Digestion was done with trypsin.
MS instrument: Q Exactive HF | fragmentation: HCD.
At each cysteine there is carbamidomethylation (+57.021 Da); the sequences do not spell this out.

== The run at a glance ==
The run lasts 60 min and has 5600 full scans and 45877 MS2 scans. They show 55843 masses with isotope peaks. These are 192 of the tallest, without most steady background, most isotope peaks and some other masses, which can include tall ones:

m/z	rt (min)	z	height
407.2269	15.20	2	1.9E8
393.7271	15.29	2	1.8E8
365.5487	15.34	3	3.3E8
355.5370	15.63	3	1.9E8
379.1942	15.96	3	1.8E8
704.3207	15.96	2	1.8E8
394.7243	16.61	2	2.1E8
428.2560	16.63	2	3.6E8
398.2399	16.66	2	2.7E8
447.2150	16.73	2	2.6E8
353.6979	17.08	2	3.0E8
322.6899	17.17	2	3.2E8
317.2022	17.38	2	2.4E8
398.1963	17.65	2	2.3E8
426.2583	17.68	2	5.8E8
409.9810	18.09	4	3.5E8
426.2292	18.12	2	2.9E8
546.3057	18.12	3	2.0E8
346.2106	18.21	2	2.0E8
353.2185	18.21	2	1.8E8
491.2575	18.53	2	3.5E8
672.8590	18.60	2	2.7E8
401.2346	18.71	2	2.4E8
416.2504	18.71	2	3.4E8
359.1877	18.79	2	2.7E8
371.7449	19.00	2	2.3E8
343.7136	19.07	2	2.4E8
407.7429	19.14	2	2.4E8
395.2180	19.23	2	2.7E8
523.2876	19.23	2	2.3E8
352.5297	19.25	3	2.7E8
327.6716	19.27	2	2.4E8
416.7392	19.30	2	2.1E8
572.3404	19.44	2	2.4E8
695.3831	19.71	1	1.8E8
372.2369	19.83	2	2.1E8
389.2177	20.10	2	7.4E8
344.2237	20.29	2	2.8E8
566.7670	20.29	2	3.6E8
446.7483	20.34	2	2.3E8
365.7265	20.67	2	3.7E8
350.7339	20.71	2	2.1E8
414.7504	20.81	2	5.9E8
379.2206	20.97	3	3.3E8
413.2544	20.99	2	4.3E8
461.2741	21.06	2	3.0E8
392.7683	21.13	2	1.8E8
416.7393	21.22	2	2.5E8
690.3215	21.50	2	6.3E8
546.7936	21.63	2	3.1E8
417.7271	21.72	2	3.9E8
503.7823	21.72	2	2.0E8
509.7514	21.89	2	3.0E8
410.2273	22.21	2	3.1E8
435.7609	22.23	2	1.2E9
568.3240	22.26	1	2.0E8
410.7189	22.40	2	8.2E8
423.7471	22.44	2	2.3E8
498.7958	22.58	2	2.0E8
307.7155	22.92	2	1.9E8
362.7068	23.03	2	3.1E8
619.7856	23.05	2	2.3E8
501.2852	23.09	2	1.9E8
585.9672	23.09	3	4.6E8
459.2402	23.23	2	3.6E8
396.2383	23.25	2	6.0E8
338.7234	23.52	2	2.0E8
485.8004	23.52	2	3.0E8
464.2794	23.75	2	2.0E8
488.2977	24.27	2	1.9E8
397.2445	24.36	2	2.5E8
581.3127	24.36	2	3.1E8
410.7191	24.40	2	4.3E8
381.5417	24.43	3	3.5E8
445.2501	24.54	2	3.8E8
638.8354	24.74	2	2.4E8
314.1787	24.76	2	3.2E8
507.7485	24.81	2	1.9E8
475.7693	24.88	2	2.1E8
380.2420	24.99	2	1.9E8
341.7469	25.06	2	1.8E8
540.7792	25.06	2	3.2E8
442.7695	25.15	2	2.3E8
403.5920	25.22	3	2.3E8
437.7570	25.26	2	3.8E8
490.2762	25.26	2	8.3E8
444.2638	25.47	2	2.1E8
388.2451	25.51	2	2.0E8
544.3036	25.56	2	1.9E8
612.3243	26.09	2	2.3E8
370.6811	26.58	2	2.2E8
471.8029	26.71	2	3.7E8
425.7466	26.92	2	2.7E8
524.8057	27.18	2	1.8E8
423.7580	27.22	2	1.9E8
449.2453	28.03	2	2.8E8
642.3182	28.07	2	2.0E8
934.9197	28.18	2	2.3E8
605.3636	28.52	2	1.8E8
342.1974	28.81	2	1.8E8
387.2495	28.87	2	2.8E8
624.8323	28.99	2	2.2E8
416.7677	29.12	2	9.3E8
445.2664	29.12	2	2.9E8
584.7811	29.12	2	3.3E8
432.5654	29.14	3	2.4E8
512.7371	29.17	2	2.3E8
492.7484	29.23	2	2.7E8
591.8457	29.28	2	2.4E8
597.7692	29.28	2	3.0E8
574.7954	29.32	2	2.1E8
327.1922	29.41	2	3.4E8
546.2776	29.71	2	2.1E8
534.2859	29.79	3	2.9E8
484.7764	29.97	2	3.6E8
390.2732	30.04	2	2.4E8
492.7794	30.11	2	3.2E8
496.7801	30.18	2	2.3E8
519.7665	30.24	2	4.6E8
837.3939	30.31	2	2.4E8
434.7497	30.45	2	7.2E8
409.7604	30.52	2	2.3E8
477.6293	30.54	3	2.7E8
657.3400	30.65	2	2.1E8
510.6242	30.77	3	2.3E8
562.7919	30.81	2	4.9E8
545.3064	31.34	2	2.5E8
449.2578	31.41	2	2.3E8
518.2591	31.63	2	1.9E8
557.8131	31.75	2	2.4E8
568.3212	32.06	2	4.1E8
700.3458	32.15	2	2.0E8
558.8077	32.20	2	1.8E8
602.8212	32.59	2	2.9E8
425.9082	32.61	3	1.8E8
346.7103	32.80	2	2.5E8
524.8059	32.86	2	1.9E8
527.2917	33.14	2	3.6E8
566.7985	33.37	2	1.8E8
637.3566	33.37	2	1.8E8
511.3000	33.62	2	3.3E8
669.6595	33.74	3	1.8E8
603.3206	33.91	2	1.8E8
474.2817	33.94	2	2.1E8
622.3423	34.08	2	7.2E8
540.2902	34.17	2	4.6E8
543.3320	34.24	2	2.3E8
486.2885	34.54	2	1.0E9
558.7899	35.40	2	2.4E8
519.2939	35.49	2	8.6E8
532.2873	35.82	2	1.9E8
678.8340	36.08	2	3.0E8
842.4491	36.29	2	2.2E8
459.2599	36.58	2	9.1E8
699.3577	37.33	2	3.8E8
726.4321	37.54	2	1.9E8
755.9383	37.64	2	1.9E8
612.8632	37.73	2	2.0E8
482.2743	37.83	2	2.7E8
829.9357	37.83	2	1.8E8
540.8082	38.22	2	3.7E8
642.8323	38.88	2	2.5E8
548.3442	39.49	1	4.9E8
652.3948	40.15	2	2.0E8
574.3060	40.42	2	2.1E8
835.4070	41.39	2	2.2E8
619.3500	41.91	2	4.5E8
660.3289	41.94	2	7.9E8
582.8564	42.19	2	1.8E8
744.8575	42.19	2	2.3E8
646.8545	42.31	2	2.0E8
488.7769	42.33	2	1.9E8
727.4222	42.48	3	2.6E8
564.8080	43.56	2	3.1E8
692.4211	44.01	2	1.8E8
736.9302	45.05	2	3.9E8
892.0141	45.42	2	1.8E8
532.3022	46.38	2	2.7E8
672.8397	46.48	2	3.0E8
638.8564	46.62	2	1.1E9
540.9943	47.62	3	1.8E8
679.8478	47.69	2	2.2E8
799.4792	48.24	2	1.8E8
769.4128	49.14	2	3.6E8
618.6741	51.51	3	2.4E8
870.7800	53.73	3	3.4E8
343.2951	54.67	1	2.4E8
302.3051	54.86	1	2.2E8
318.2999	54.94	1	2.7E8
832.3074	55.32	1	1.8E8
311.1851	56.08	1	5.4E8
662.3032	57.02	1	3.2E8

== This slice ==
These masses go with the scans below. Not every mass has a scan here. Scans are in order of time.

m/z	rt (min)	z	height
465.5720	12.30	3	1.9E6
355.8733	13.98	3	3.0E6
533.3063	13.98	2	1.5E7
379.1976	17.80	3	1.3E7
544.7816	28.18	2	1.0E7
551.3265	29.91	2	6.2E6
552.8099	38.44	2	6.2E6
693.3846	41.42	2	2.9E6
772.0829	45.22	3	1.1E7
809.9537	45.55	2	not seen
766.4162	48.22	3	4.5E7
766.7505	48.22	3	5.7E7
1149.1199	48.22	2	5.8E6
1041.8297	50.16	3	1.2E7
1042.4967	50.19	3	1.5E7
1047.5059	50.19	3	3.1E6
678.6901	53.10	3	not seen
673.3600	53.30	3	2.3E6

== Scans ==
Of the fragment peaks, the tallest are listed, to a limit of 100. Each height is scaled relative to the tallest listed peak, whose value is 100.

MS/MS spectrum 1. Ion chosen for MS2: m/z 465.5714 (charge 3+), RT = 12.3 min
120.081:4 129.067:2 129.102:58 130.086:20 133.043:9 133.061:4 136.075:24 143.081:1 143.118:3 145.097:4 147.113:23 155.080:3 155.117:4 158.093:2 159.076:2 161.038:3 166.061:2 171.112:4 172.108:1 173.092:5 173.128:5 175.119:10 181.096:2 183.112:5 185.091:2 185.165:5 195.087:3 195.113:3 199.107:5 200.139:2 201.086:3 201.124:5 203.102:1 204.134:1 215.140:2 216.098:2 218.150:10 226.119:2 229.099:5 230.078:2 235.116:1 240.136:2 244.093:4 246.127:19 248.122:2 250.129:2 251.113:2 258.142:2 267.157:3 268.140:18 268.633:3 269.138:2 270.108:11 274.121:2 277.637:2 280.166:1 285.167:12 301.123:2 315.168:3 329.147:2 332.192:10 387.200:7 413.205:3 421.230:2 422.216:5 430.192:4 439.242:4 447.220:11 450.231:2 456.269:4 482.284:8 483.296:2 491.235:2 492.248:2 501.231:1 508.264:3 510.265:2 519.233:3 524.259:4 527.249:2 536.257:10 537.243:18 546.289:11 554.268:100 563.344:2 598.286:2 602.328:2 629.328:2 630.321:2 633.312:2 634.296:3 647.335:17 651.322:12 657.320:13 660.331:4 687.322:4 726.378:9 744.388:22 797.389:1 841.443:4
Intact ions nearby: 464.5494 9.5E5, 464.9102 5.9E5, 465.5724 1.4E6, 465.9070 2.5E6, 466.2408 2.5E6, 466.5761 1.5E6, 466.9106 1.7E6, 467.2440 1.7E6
Peak annotations: y1-H2O = 129.102, y1-NH3 = 130.086, y1 = 147.113, internal-PG = 155.080, internal-PT-CO = 171.112, internal-PT-H2O = 181.096, internal-PP = 195.113, internal-PT = 199.107, y2-H2O = 200.139, y2-NH3 = 201.124, y2 = 218.150, internal-DN = 230.078, b2-H2O = 267.157, b2-NH3 = 268.140, b5-H2O 2+ = 268.633, internal-PGD = 270.108, b5 2+ = 277.637, b2 = 285.167, y3-NH3 = 315.168, internal-VDN = 329.147, y3 = 332.192, internal-PTVD = 413.205, b4-NH3 = 422.216, y4-NH3 = 430.192, b4 = 439.242, y4 = 447.220, internal-PTVDN = 527.249, b5-H2O = 536.257, b5-NH3 = 537.243, y5 = 546.289, b5 = 554.268, internal-PTVDNA = 598.286, y6-H2O = 629.328, b6-H2O = 633.312, b6-NH3 = 634.296, y6 = 647.335, b6 = 651.322, y7-H2O = 726.378, y7 = 744.388, y8 = 841.443
Candidates, best first:
#1 QRPGDPPTVDNAK - 0.99

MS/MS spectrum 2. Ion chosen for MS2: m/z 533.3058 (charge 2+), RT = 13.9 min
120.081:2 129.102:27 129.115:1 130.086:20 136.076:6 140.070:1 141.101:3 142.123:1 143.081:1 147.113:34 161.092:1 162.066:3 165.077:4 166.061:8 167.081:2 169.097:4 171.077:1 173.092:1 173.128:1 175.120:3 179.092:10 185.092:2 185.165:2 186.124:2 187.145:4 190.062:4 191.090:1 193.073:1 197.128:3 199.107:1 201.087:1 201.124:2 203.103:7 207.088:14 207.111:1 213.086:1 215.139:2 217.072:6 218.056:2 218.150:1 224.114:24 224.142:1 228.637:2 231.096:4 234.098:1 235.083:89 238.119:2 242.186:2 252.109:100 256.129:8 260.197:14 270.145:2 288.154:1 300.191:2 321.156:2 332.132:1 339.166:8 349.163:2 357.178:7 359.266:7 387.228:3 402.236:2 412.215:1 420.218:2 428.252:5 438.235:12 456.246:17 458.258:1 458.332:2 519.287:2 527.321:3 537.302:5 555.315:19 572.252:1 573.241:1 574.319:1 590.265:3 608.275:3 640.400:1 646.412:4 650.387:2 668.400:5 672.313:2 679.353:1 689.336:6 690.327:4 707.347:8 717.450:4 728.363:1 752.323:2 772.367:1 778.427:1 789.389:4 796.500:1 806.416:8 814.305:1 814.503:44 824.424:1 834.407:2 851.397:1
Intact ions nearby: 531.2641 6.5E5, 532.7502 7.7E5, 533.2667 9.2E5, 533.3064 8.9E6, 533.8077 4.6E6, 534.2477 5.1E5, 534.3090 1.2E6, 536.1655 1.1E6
Peak annotations: y1-H2O = 129.102, y1-NH3 = 130.086, internal-PA-CO = 141.101, y1 = 147.113, internal-PA = 169.097, internal-TV-CO = 173.128, internal-TV = 201.124, a2 = 224.114, b2-H2O = 234.098, b2-NH3 = 235.083, internal-PAS-H2O = 238.119, y2-H2O = 242.186, b2 = 252.109, internal-PAS = 256.129, y2 = 260.197, internal-STV-H2O = 270.145, internal-STV = 288.154, internal-TVV = 300.191, b3-NH3 = 332.132, b3 = 349.163, internal-PAST = 357.178, y3 = 359.266, internal-PASTV = 456.246, y4 = 458.332, internal-PASTVV = 555.315, b6-H2O = 590.265, b6 = 608.275, y6 = 646.412, a7 = 679.353, b7-H2O = 689.336, b7-NH3 = 690.327, b7 = 707.347, y7 = 717.450, b8-NH3 = 789.389, y8-H2O = 796.500, b8 = 806.416, y8 = 814.503
Candidates, best first:
#1 NHPASTVVIK - 0.99

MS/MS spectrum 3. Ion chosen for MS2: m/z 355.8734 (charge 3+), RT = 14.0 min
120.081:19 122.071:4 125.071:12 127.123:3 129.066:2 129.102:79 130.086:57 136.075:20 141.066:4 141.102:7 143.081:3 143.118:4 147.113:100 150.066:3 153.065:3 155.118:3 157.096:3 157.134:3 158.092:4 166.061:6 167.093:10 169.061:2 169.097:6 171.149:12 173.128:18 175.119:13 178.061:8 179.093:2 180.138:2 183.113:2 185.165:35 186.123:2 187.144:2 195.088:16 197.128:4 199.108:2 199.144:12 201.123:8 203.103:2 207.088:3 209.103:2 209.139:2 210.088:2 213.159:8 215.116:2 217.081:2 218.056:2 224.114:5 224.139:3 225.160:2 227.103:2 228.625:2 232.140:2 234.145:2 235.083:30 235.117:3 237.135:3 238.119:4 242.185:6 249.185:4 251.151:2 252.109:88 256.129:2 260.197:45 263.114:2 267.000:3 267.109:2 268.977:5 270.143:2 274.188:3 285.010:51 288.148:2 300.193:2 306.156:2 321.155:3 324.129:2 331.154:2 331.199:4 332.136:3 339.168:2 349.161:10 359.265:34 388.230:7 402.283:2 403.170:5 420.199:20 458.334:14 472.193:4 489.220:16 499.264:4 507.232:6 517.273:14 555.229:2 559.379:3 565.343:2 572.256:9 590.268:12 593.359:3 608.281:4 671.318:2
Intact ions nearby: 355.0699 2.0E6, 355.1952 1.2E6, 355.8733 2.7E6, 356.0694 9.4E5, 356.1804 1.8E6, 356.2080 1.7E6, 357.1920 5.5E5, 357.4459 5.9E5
Same neutral mass as scan 2, in a different charge state and at about the same time. Shared peaks include that scan's b2, b3, b6, y1, y2, y3 and y4.
Peak annotations: y1-H2O = 129.102, y1-NH3 = 130.086, internal-PA-CO = 141.102, y1 = 147.113, internal-PA = 169.097, internal-VV-CO = 171.149, internal-TV-CO = 173.128, y3 2+ = 180.138, internal-TV-H2O = 183.113, internal-VI-CO = 185.165, internal-VV = 199.144, internal-TV = 201.123, internal-VI = 213.159, a2 = 224.114, b2-NH3 = 235.083, internal-HP = 235.117, internal-PAS-H2O = 238.119, y2-H2O = 242.185, b2 = 252.109, internal-PAS = 256.129, y2 = 260.197, internal-TVV = 300.193, internal-HPA = 306.156, b3-H2O = 331.154, b3-NH3 = 332.136, b3 = 349.161, y3 = 359.265, b4-NH3 = 403.170, b4 = 420.199, y4 = 458.334, b5-H2O = 489.220, b5 = 507.232, y5 = 559.379, b6-H2O = 590.268, b6 = 608.281
Candidates, best first:
#1 NHPASTVVIK - 0.99

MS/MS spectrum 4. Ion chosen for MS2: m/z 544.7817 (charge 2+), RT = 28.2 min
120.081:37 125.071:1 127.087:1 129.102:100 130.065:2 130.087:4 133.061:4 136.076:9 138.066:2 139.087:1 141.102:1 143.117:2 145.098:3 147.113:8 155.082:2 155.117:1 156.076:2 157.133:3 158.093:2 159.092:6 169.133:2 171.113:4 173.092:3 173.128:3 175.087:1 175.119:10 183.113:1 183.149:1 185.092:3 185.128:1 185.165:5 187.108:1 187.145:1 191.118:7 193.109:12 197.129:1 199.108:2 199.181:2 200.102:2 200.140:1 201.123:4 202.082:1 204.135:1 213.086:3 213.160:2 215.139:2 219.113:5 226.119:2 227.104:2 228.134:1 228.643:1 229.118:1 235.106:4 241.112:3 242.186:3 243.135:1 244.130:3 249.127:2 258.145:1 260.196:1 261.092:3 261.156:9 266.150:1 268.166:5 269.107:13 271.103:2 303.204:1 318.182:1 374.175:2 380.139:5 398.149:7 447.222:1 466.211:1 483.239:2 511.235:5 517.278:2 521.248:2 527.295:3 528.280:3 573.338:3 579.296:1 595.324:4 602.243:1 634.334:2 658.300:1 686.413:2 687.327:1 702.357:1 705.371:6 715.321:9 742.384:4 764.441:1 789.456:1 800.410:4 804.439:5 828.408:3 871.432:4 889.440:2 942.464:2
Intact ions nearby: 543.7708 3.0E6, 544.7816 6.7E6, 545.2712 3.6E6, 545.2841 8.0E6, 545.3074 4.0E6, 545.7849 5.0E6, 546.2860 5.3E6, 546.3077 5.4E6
Peak annotations: F immonium = 120.081, y1 = 133.061, a2 = 241.112, y2-NH3 = 244.130, y2 = 261.156, b2 = 269.107, internal-IFG = 318.182, internal-MEI = 374.175, b3-H2O = 380.139, b3 = 398.149, internal-EIFG = 447.222, a4 = 483.239, b4 = 511.235, b5 = 658.300, a6 = 687.327, b6 = 715.321, a7 = 800.410, b7 = 828.408
Candidates, best first:
#1 HMEIFGLKN - 0.99

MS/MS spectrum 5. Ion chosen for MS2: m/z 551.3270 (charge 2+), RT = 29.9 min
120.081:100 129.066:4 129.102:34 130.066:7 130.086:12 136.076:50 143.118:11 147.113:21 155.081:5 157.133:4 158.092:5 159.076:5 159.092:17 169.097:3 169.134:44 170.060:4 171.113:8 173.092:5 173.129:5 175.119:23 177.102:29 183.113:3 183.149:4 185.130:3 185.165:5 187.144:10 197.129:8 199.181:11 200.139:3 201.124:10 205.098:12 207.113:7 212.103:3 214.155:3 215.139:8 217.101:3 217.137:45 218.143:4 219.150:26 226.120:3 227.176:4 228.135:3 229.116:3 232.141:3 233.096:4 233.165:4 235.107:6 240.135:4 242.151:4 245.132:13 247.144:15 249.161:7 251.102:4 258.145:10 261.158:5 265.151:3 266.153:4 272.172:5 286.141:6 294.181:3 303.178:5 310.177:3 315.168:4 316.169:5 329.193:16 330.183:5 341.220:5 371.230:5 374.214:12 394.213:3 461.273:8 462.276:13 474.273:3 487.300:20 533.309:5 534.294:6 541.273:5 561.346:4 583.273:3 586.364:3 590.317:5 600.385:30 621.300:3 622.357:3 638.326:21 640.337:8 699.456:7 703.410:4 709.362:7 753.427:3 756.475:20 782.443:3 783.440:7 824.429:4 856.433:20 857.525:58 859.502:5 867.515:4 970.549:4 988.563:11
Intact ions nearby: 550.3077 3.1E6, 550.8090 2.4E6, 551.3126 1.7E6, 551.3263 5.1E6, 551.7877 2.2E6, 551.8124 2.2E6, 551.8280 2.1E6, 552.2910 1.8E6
Peak annotations: y1-NH3 = 158.092, y1 = 175.119, a2 = 217.137, y2 = 232.141, internal-TGV-H2O = 240.135, b2 = 245.132, internal-TGV = 258.145, y3 = 303.178, internal-TGVI = 371.230, y4 = 374.214, y5 = 487.300, y6 = 600.385, y7 = 699.456, y8 = 756.475, y9 = 857.525, y10-H2O = 970.549, y10 = 988.563
Candidates, best first:
#1 IMTGVILAAGR - 0.99

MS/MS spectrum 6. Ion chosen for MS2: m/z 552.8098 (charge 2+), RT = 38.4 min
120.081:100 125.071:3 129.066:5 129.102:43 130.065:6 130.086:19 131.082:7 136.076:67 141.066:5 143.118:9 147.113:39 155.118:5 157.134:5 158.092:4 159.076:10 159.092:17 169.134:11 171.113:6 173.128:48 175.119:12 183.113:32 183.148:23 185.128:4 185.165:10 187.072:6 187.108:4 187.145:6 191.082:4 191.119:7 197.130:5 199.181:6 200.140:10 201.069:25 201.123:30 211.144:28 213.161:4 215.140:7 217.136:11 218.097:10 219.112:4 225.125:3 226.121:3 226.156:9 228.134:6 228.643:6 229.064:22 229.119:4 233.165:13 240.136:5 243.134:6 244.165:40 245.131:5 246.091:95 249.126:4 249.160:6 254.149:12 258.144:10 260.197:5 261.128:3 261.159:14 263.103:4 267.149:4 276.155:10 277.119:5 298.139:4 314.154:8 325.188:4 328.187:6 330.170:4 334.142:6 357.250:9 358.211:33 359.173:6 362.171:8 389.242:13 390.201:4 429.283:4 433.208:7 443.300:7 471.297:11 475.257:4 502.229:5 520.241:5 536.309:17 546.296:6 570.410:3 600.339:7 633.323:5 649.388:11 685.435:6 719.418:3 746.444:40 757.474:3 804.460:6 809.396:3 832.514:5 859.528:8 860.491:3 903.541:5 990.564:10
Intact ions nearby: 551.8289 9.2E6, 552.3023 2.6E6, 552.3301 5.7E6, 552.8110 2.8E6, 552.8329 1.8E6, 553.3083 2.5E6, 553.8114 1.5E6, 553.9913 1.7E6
Peak annotations: F immonium = 120.081, y1-H2O = 129.102, y1-NH3 = 130.086, y1 = 147.113, a2 = 218.097, b2-NH3 = 229.064, b2 = 246.091, y2-H2O = 258.144, y2 = 276.155, internal-NLP = 325.188, internal-PIF = 358.211, b3 = 359.173, y3 = 389.242, internal-FIE = 390.201, internal-LPIF = 471.297, y4 = 536.309, internal-PIFIE = 600.339, y5 = 649.388, y6 = 746.444, y7 = 859.528
Candidates, best first:
#1 MNLPIFIEK - 0.99

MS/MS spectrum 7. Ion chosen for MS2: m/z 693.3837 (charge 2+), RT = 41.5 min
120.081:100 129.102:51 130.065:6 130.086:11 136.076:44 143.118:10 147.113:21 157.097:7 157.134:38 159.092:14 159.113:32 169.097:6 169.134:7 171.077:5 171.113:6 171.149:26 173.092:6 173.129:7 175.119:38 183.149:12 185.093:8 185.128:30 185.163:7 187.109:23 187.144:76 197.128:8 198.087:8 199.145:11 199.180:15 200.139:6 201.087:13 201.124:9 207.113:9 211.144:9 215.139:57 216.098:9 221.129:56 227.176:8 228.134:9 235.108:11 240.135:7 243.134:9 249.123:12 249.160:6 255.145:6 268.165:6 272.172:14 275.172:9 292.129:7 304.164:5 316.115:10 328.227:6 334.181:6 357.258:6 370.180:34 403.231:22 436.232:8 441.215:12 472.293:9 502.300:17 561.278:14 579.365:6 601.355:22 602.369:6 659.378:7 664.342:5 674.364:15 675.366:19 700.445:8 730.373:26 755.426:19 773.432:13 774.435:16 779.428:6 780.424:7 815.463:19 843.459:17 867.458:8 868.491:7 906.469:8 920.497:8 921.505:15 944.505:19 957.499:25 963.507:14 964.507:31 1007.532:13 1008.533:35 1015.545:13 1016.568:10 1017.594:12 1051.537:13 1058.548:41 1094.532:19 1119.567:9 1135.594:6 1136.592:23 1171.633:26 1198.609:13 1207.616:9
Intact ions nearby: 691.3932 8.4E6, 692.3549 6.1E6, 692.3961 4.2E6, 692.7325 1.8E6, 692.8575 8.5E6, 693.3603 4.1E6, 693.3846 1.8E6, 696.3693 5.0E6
Peak annotations: y1 = 175.119, a2 = 187.144, b2-H2O = 197.128, b2 = 215.139, y2-NH3 = 255.145, y2 = 272.172, b3 = 328.227, y4 = 472.293, y6 = 730.373, y7 = 843.459, y8 = 957.499, y9 = 1058.548, y10 = 1171.633
Candidates, best first:
#1 TLLTNLEESLPR - 0.99

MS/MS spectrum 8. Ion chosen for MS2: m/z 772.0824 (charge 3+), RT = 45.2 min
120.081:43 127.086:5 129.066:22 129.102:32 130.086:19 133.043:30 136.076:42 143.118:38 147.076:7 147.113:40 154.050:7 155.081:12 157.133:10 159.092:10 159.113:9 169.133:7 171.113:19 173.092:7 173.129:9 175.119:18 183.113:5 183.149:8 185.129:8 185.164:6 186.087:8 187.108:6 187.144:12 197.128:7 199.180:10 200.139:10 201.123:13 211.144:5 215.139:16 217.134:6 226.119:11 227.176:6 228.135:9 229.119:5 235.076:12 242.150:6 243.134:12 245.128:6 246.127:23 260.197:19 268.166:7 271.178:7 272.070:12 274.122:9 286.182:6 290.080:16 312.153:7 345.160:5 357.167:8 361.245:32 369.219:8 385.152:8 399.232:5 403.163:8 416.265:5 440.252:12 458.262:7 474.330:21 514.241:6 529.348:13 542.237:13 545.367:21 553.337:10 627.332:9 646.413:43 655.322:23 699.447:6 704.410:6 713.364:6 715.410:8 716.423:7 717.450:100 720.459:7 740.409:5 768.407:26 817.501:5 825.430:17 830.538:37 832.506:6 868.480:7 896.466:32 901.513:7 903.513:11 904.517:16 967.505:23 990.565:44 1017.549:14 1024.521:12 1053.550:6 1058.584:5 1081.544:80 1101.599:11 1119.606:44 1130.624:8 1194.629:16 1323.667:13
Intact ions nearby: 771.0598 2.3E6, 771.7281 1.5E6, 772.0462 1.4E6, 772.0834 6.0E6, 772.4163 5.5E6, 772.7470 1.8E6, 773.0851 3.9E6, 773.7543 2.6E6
Peak annotations: internal-GA = 129.066, y1-H2O = 129.102, y1-NH3 = 130.086, C(cam) immonium = 133.043, internal-IG-CO = 143.118, y1 = 147.113, internal-AT-H2O = 155.081, internal-IA-CO = 157.133, internal-IG = 171.113, internal-AT = 173.092, internal-IA = 185.129, internal-AGG = 186.087, internal-LT-CO = 187.144, internal-LT-H2O = 197.128, internal-LL-CO = 199.180, internal-LT = 215.139, internal-LL = 227.176, internal-GGI = 228.135, b2 = 235.076, internal-LGA = 242.150, internal-IE = 243.134, internal-CI-CO = 246.127, y2 = 260.197, internal-EC-H2O = 272.070, internal-CI = 274.122, internal-EC = 290.080, internal-CIA = 345.160, y3 = 361.245, internal-IEC-H2O = 385.152, internal-IEC = 403.163, y4 = 474.330, a5 = 514.241, b5 = 542.237, y5 = 545.367, a6 = 627.332, y6 = 646.413, b6 = 655.322, b7-CH4SO = 704.410, y7 = 717.450, a7 = 740.409, b7 = 768.407, b8 = 825.430, y8 = 830.538, b9 = 896.466, b10 = 967.505, y9 = 990.565, b12-CH4SO = 1017.549, b11 = 1024.521, a12 = 1053.550, b12 = 1081.544, y10-H2O = 1101.599, y10 = 1119.606, b13-CH4SO = 1130.624, b13 = 1194.629, b14 = 1323.667
Candidates, best first:
#1 SM[+15.9949]IGHLLGAAGGIECIATALTIK isolated at M+1 - 0.99

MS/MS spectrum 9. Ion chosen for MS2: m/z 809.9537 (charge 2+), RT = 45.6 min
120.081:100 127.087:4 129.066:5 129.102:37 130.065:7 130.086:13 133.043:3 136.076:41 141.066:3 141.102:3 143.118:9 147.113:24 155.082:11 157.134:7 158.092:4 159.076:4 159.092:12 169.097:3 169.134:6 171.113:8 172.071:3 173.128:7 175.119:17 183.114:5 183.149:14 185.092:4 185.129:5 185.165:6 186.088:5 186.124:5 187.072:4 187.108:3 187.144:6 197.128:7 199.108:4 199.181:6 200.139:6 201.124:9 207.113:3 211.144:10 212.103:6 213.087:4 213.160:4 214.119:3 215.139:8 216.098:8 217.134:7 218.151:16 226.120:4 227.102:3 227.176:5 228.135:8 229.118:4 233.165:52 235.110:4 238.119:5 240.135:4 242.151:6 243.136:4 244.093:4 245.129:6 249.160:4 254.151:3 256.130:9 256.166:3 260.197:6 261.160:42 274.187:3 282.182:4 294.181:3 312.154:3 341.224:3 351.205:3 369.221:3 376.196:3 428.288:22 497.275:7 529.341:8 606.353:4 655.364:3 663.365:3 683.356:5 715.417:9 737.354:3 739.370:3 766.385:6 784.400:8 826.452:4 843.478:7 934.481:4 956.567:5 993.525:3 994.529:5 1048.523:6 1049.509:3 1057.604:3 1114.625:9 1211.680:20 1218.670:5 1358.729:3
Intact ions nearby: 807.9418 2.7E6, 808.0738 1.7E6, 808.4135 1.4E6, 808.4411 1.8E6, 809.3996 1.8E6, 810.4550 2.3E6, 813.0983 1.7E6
Peak annotations: F immonium = 120.081, internal-PG-CO = 127.087, y1-H2O = 129.102, y1-NH3 = 130.086, internal-GT-H2O = 141.066, y1 = 147.113, internal-PG = 155.082, internal-IA-CO = 157.134, internal-GT = 159.076, W immonium = 159.092, internal-TP-CO = 171.113, internal-PI-CO = 183.149, internal-IA = 185.129, internal-TL-CO = 187.144, internal-TL-H2O = 197.128, internal-TP = 199.108, y2-H2O = 200.139, y2-NH3 = 201.124, internal-PI = 211.144, internal-TL = 215.139, internal-FP-CO = 217.134, y2 = 218.151, a2 = 233.165, internal-PGT-H2O = 238.119, internal-LQ = 242.151, internal-FP = 245.129, internal-PGT = 256.130, b2 = 261.160, internal-PIA = 282.182, y4 = 428.288, internal-PGTLQ = 497.275, y5 = 529.341, y11 2+ = 606.353, internal-PGTLQW = 683.356, y6 = 715.417, y7-NH3 = 826.452, y7 = 843.478, y8 = 956.567, y9 = 1057.604, y10 = 1114.625, y11 = 1211.680, y12 = 1358.729
Candidates, best first:
#1 FLFPGTLQWTPIAK - 0.99

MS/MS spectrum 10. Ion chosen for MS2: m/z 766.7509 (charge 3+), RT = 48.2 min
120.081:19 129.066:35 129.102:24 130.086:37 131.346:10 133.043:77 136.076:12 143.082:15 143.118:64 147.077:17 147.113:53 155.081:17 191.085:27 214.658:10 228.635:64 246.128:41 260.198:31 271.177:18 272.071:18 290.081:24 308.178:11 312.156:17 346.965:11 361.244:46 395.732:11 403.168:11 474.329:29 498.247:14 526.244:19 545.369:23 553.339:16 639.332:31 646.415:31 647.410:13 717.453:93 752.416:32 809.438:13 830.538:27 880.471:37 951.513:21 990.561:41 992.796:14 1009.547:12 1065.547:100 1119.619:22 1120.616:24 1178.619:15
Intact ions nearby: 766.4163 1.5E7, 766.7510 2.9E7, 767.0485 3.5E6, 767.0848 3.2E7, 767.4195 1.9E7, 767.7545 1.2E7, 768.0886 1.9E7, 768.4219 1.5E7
Peak annotations: internal-GA = 129.066, y1-H2O = 129.102, y1-NH3 = 130.086, C(cam) immonium = 133.043, internal-AA = 143.082, y1 = 147.113, a2 = 191.085, y2 = 260.198, internal-EC-H2O = 272.071, internal-EC = 290.081, y3 = 361.244, internal-IEC = 403.168, y4 = 474.329, a5 = 498.247, b5 = 526.244, y5 = 545.369, b6 = 639.332, y6 = 646.415, y7 = 717.453, b7 = 752.416, b8 = 809.438, y8 = 830.538, b9 = 880.471, b10 = 951.513, y9 = 990.561, b12 = 1065.547, y10 = 1119.619, y10 isotope = 1120.616, b13 = 1178.619
Candidates, best first:
#1 SMIGHLLGAAGGIECIATALTIK isolated at M+1 - 0.99

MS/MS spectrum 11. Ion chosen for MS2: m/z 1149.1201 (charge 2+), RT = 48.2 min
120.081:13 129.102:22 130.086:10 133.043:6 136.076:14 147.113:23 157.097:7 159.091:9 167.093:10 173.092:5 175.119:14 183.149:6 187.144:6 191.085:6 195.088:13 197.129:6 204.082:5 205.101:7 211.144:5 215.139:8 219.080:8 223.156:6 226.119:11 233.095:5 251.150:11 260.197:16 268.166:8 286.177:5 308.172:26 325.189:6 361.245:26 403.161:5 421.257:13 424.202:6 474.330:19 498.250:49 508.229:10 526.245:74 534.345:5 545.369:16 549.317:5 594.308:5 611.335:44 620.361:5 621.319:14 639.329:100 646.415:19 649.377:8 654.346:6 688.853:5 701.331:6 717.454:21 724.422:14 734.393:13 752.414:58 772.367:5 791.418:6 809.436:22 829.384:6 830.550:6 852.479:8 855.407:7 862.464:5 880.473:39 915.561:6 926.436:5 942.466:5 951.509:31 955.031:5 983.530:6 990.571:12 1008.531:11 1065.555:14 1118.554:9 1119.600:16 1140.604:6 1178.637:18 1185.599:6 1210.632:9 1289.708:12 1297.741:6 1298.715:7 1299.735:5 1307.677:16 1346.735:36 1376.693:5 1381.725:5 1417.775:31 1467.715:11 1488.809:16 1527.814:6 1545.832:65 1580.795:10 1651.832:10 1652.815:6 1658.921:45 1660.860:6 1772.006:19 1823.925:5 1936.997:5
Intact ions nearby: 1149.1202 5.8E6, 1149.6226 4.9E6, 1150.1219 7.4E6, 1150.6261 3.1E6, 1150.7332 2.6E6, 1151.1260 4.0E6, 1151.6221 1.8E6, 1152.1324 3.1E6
Peak annotations: y1-H2O = 129.102, y1-NH3 = 130.086, C(cam) immonium = 133.043, y1 = 147.113, internal-GH-CO = 167.093, internal-AT = 173.092, internal-LT-CO = 187.144, a2 = 191.085, internal-GH = 195.088, internal-LT-H2O = 197.129, internal-LT = 215.139, b2 = 219.080, internal-HL-CO = 223.156, internal-HL = 251.150, y2 = 260.197, internal-IAT-H2O = 268.166, internal-IAT = 286.177, internal-IGH = 308.172, y3 = 361.245, internal-IGHL = 421.257, y4 = 474.330, a5 = 498.250, b5-H2O = 508.229, b5 = 526.245, y5 = 545.369, a6 = 611.335, b6-H2O = 621.319, b6 = 639.329, y6 = 646.415, b14 2+ = 654.346, y7 = 717.454, a7 = 724.422, b7 = 752.414, b8-H2O = 791.418, b8 = 809.436, a9 = 852.479, b9-H2O = 862.464, b9 = 880.473, b10 = 951.509, y19 2+ = 955.031, y9 = 990.571, b11 = 1008.531, b12 = 1065.555, y10 = 1119.600, p-NH3 2+ = 1140.604, b13 = 1178.637, y12 = 1289.708, b14 = 1307.677, y13 = 1346.735, y14 = 1417.775, b15 = 1467.715, y15 = 1488.809, y16-H2O = 1527.814, y16 = 1545.832, b16 = 1580.795, b17 = 1651.832, y17 = 1658.921, y18 = 1772.006, b19 = 1823.925, b20 = 1936.997
Candidates, best first:
#1 SMIGHLLGAAGGIECIATALTIK - 0.99

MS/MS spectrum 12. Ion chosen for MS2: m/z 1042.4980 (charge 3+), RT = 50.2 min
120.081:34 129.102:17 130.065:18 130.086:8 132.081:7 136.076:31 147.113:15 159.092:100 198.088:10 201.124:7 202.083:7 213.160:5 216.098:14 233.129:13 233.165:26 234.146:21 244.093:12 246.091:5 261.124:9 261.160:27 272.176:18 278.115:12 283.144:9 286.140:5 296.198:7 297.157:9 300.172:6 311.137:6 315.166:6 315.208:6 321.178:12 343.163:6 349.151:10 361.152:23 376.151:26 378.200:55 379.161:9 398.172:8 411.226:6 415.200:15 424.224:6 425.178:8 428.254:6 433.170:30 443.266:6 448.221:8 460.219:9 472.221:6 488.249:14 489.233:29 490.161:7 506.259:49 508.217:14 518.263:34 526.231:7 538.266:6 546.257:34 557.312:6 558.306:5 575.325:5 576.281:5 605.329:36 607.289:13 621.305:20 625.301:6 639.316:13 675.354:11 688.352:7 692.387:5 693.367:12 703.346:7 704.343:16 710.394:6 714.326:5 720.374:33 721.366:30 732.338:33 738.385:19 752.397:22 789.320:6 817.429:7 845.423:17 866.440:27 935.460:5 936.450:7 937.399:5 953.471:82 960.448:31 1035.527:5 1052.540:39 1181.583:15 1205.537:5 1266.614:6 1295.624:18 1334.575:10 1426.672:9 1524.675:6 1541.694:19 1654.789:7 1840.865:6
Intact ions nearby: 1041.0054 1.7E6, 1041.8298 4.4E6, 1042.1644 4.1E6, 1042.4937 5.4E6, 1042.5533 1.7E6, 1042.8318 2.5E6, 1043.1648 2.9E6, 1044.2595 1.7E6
Peak annotations: F immonium = 120.081, y1-H2O = 129.102, y1-NH3 = 130.086, Y immonium = 136.076, y1 = 147.113, W immonium = 159.092, internal-NT-H2O = 198.088, internal-TV = 201.124, internal-SN = 202.083, internal-NT = 216.098, internal-PY-CO = 233.129, a2 = 233.165, y2 = 234.146, internal-NE = 244.093, internal-MN = 246.091, internal-PY = 261.124, b2 = 261.160, internal-IW-CO = 272.176, internal-YN = 278.115, internal-DGI = 286.140, internal-NTV-H2O = 297.157, internal-IW = 300.172, internal-NTV = 315.166, y3 = 321.178, internal-NEV = 343.163, internal-SNF = 349.151, internal-YNT-H2O = 361.152, internal-PYD = 376.151, y4 = 378.200, internal-YNT = 379.161, internal-WID = 415.200, b3 = 424.224, internal-PYDG = 433.170, internal-VSNF = 448.221, internal-DGIW = 472.221, y5-H2O = 488.249, y5-NH3 = 489.233, internal-DMNE = 490.161, y5 = 506.259, y10-NH3 2+ = 518.263, internal-FYNT = 526.231, b4 = 538.266, internal-PYDGI = 546.257, y6 = 605.329, b5-H2O = 621.305, b5 = 639.316, a6 = 710.394, b6-H2O = 720.374, internal-PYDGIW = 732.338, b6 = 738.385, y7 = 752.397, b7-H2O = 817.429, y8 = 866.440, y9-H2O = 935.460, y9-NH3 = 936.450, y9 = 953.471, y10 = 1052.540, y11 = 1181.583, b11-NH3 = 1266.614, y12 = 1295.624, y13 = 1426.672, y14-NH3 = 1524.675, y14 = 1541.694, y15 = 1654.789, y16 = 1840.865
Candidates, best first:
#1 LFYNTVPYDGIWIDMNEVSNFVQGSSK isolated at M+2 - 0.99

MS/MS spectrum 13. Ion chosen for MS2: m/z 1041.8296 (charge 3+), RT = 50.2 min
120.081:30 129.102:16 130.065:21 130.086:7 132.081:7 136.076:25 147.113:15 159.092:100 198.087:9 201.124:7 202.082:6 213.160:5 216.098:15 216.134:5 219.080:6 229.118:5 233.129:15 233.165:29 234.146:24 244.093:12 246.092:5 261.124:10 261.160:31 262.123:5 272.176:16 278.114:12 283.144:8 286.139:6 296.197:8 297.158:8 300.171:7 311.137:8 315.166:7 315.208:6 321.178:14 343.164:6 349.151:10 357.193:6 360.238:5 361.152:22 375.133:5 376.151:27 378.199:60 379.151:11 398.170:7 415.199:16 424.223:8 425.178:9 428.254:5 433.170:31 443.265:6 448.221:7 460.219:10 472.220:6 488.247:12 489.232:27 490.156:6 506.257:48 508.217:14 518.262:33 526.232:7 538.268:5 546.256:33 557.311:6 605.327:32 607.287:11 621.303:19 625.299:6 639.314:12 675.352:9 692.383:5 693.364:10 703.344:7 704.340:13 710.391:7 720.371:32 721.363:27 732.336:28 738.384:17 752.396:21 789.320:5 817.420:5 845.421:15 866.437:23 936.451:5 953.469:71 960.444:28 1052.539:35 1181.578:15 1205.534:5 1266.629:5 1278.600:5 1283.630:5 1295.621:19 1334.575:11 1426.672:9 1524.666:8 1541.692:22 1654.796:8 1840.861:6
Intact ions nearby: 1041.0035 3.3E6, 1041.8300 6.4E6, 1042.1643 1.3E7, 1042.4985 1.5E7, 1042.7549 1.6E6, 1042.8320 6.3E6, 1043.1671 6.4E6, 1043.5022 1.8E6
Peak annotations: F immonium = 120.081, y1-H2O = 129.102, y1-NH3 = 130.086, Y immonium = 136.076, y1 = 147.113, W immonium = 159.092, internal-NT-H2O = 198.087, internal-TV = 201.124, internal-SN = 202.082, internal-NT = 216.098, y2-H2O = 216.134, internal-ID = 229.118, internal-PY-CO = 233.129, a2 = 233.165, y2 = 234.146, internal-NE = 244.093, internal-MN = 246.092, internal-PY = 261.124, b2 = 261.160, internal-IW-CO = 272.176, internal-YN = 278.114, internal-FY-CO = 283.144, internal-DGI = 286.139, internal-NTV-H2O = 297.158, internal-IW = 300.171, internal-FY = 311.137, internal-NTV = 315.166, y3 = 321.178, internal-NEV = 343.164, internal-SNF = 349.151, internal-GIW = 357.193, internal-MNE = 375.133, internal-PYD = 376.151, y4 = 378.199, internal-WID = 415.199, b3 = 424.223, internal-PYDG = 433.170, internal-VSNF = 448.221, internal-DGIW = 472.220, y5-H2O = 488.247, y5-NH3 = 489.232, y5 = 506.257, y10-NH3 2+ = 518.262, internal-FYNT = 526.232, b4 = 538.268, internal-PYDGI = 546.256, y6 = 605.327, b5-H2O = 621.303, b5 = 639.314, a6 = 710.391, b6-H2O = 720.371, b6-NH3 = 721.363, internal-PYDGIW = 732.336, b6 = 738.384, y7 = 752.396, b7-H2O = 817.420, y8 = 866.437, y9-NH3 = 936.451, y9 = 953.469, y10 = 1052.539, y11 = 1181.578, y12-NH3 = 1278.600, b11 = 1283.630, y12 = 1295.621, y13 = 1426.672, y14-NH3 = 1524.666, y14 = 1541.692, y16 = 1840.861
Candidates, best first:
#1 LFYNTVPYDGIWIDMNEVSNFVQGSSK - 0.99

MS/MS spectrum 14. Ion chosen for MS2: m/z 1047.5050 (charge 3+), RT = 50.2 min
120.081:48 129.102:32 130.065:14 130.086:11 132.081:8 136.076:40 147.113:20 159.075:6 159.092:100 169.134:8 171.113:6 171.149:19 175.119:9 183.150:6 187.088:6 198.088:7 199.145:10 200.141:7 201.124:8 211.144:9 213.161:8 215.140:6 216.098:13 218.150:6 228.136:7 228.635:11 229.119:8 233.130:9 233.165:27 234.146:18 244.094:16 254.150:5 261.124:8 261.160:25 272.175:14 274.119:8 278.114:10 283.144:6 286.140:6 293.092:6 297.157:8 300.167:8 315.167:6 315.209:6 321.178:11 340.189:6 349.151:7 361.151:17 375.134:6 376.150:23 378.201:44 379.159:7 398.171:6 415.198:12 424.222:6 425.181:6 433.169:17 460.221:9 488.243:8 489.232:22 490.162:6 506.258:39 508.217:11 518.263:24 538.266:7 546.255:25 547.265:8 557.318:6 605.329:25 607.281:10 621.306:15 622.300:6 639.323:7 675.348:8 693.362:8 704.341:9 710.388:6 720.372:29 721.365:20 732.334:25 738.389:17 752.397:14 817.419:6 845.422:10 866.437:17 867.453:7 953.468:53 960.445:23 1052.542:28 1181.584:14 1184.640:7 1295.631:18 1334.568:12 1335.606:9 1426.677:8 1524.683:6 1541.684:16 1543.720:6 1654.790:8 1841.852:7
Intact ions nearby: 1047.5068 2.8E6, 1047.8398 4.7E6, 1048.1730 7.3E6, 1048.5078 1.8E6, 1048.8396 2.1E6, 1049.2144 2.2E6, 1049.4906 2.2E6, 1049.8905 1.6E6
Peak annotations: F immonium = 120.081, y1-H2O = 129.102, y1-NH3 = 130.086, Y immonium = 136.076, y1 = 147.113, W immonium = 159.092, internal-GI = 171.113, internal-NT-H2O = 198.088, internal-VQ-CO = 200.141, internal-TV = 201.124, internal-NT = 216.098, internal-VQ = 228.136, internal-ID = 229.119, internal-PY-CO = 233.130, a2 = 233.165, y2 = 234.146, internal-NE = 244.094, internal-PY = 261.124, b2 = 261.160, internal-YN = 278.114, internal-DGI = 286.140, internal-NTV-H2O = 297.157, internal-NTV = 315.167, y3 = 321.178, internal-SNF = 349.151, internal-MNE = 375.134, internal-PYD = 376.150, y4 = 378.201, b3 = 424.222, internal-FYN = 425.181, y5-H2O = 488.243, y5-NH3 = 489.232, internal-DMNE = 490.162, y5 = 506.258, y10-NH3 2+ = 518.263, b4 = 538.266, internal-PYDGI = 546.255, y6 = 605.329, b5-H2O = 621.306, b5-NH3 = 622.300, b5 = 639.323, a6 = 710.388, b6-H2O = 720.372, b6-NH3 = 721.365, b6 = 738.389, y7 = 752.397, b7-H2O = 817.419, y8 = 866.437, y9 = 953.468, y25 3+ = 960.445, y10 = 1052.542, y11 = 1181.584, y12 = 1295.631, y13 = 1426.677, y14-NH3 = 1524.683, y14 = 1541.684, y15 = 1654.790
Candidates, best first:
#1 LFYNTVPYDGIW[+15.9949]IDMNEVSNFVQGSSK isolated at M+1 - 0.65
#2 LFYNTVPYDGIWIDM[+15.9949]NEVSNFVQGSSK isolated at M+1 - 0.15
#3 LFYNTVP[+15.9949]YDGIWIDMNEVSNFVQGSSK isolated at M+1 - 0.05
Same sequence; the site is what is uncertain.

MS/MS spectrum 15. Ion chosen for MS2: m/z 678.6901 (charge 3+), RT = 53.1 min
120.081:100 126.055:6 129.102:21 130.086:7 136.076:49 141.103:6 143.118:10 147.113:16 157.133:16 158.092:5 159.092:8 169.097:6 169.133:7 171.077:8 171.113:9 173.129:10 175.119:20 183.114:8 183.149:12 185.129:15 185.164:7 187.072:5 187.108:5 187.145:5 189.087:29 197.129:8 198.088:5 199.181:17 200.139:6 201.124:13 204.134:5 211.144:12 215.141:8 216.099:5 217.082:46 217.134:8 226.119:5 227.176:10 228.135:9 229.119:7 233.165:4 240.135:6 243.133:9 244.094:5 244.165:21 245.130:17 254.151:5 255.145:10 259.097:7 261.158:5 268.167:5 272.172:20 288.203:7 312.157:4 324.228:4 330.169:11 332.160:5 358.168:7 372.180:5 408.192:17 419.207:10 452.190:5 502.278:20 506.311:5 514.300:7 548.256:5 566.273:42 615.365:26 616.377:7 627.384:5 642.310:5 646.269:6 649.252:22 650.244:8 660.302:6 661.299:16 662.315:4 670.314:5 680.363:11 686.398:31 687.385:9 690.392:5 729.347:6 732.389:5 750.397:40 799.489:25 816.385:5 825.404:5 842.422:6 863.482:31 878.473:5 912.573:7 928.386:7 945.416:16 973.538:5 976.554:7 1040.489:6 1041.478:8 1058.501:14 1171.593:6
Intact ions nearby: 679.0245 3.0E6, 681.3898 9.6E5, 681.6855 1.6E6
Peak annotations: F immonium = 120.081, y1-NH3 = 158.092, y1 = 175.119, a2 = 189.087, b2 = 217.082, y2-NH3 = 255.145, y2 = 272.172, b3-H2O = 312.157, b3 = 330.169, internal-LFM[+15.9949] = 408.192, y3 = 419.207, y4-CH4SO = 502.278, y4 = 566.273, y5-CH4SO = 615.365, y6-CH4SO = 686.398, y6 = 750.397, y7 = 863.482, y8-CH4SO = 912.573, b9-NH3 = 928.386, b9 = 945.416, b10-H2O = 1040.489, b10-NH3 = 1041.478, b10 = 1058.501, b11 = 1171.593
Candidates, best first:
#1 SELSGNVEELILALFM[+15.9949]PR - 0.99

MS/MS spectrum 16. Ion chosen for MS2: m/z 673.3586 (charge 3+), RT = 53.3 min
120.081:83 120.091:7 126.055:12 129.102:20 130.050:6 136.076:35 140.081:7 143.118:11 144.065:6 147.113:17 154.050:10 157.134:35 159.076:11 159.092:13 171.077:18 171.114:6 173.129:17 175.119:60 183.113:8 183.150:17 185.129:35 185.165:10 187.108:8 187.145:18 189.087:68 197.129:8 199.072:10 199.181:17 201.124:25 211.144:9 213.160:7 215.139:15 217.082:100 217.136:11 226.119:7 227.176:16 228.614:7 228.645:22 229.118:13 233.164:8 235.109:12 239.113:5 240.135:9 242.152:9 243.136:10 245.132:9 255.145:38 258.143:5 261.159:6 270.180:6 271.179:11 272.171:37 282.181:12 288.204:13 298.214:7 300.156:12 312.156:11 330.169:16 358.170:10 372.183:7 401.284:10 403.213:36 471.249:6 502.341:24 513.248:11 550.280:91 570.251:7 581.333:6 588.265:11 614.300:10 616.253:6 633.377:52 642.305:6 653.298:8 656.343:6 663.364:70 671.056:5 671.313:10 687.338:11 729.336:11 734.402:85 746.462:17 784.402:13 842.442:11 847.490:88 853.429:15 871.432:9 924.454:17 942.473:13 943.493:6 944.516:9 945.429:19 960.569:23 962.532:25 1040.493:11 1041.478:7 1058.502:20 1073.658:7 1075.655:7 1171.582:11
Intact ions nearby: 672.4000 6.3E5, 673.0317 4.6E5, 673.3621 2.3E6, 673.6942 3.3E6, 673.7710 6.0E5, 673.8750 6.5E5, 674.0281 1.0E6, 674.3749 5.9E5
Against scan 15, the neutral mass is about 15.99 Da lighter. Shared peaks include that scan's b2, b3, b9, b10, b11, y1 and y2. Shifted by that mass: scan 15's y3 to 403.213, y4 to 550.280, y6 to 734.402, y7 to 847.490.
Peak annotations: F immonium = 120.081, internal-LA-CO = 157.134, internal-LS-CO = 173.129, y1 = 175.119, internal-LS-H2O = 183.113, internal-LA = 185.129, a2 = 189.087, b2-H2O = 199.072, internal-LI-CO = 199.181, internal-LS = 201.124, internal-EL-CO = 215.139, b2 = 217.082, internal-LI = 227.176, internal-VE = 229.118, internal-LF-CO = 233.164, internal-LSG-H2O = 240.135, internal-EL = 243.136, y2-NH3 = 255.145, internal-LSG = 258.143, internal-LF = 261.159, y2 = 272.171, internal-ILA = 298.214, b3-H2O = 312.156, b3 = 330.169, internal-SGNV = 358.170, y3 = 403.213, internal-VEEL = 471.249, y4 = 550.280, b6-H2O = 570.251, b6 = 588.265, y5 = 663.364, b7 = 687.338, y6 = 734.402, y7 = 847.490, b9 = 945.429, y8 = 960.569, b10-H2O = 1040.493, b10-NH3 = 1041.478, b10 = 1058.502, y9 = 1073.658, b11 = 1171.582
Candidates, best first:
#1 SELSGNVEELILALFMPR - 0.99

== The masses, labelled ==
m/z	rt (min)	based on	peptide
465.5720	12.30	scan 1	QRPGDPPTVDNAK
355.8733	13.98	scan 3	NHPASTVVIK
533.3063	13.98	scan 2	NHPASTVVIK
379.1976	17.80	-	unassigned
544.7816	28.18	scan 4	HMEIFGLKN
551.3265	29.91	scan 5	IMTGVILAAGR
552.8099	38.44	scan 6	MNLPIFIEK
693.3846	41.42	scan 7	TLLTNLEESLPR
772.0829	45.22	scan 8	SM[+15.9949]IGHLLGAAGGIECIATALTIK isolated at M+1
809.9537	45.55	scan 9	FLFPGTLQWTPIAK
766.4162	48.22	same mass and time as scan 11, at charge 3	SMIGHLLGAAGGIECIATALTIK
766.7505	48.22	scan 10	SMIGHLLGAAGGIECIATALTIK isolated at M+1
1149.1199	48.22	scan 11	SMIGHLLGAAGGIECIATALTIK
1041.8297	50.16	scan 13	LFYNTVPYDGIWIDMNEVSNFVQGSSK
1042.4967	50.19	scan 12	LFYNTVPYDGIWIDMNEVSNFVQGSSK isolated at M+2
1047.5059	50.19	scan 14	LFYNTVPYDGIW[+15.9949]IDMNEVSNFVQGSSK isolated at M+1 (site uncertain)
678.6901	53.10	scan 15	SELSGNVEELILALFM[+15.9949]PR
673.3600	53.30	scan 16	SELSGNVEELILALFMPR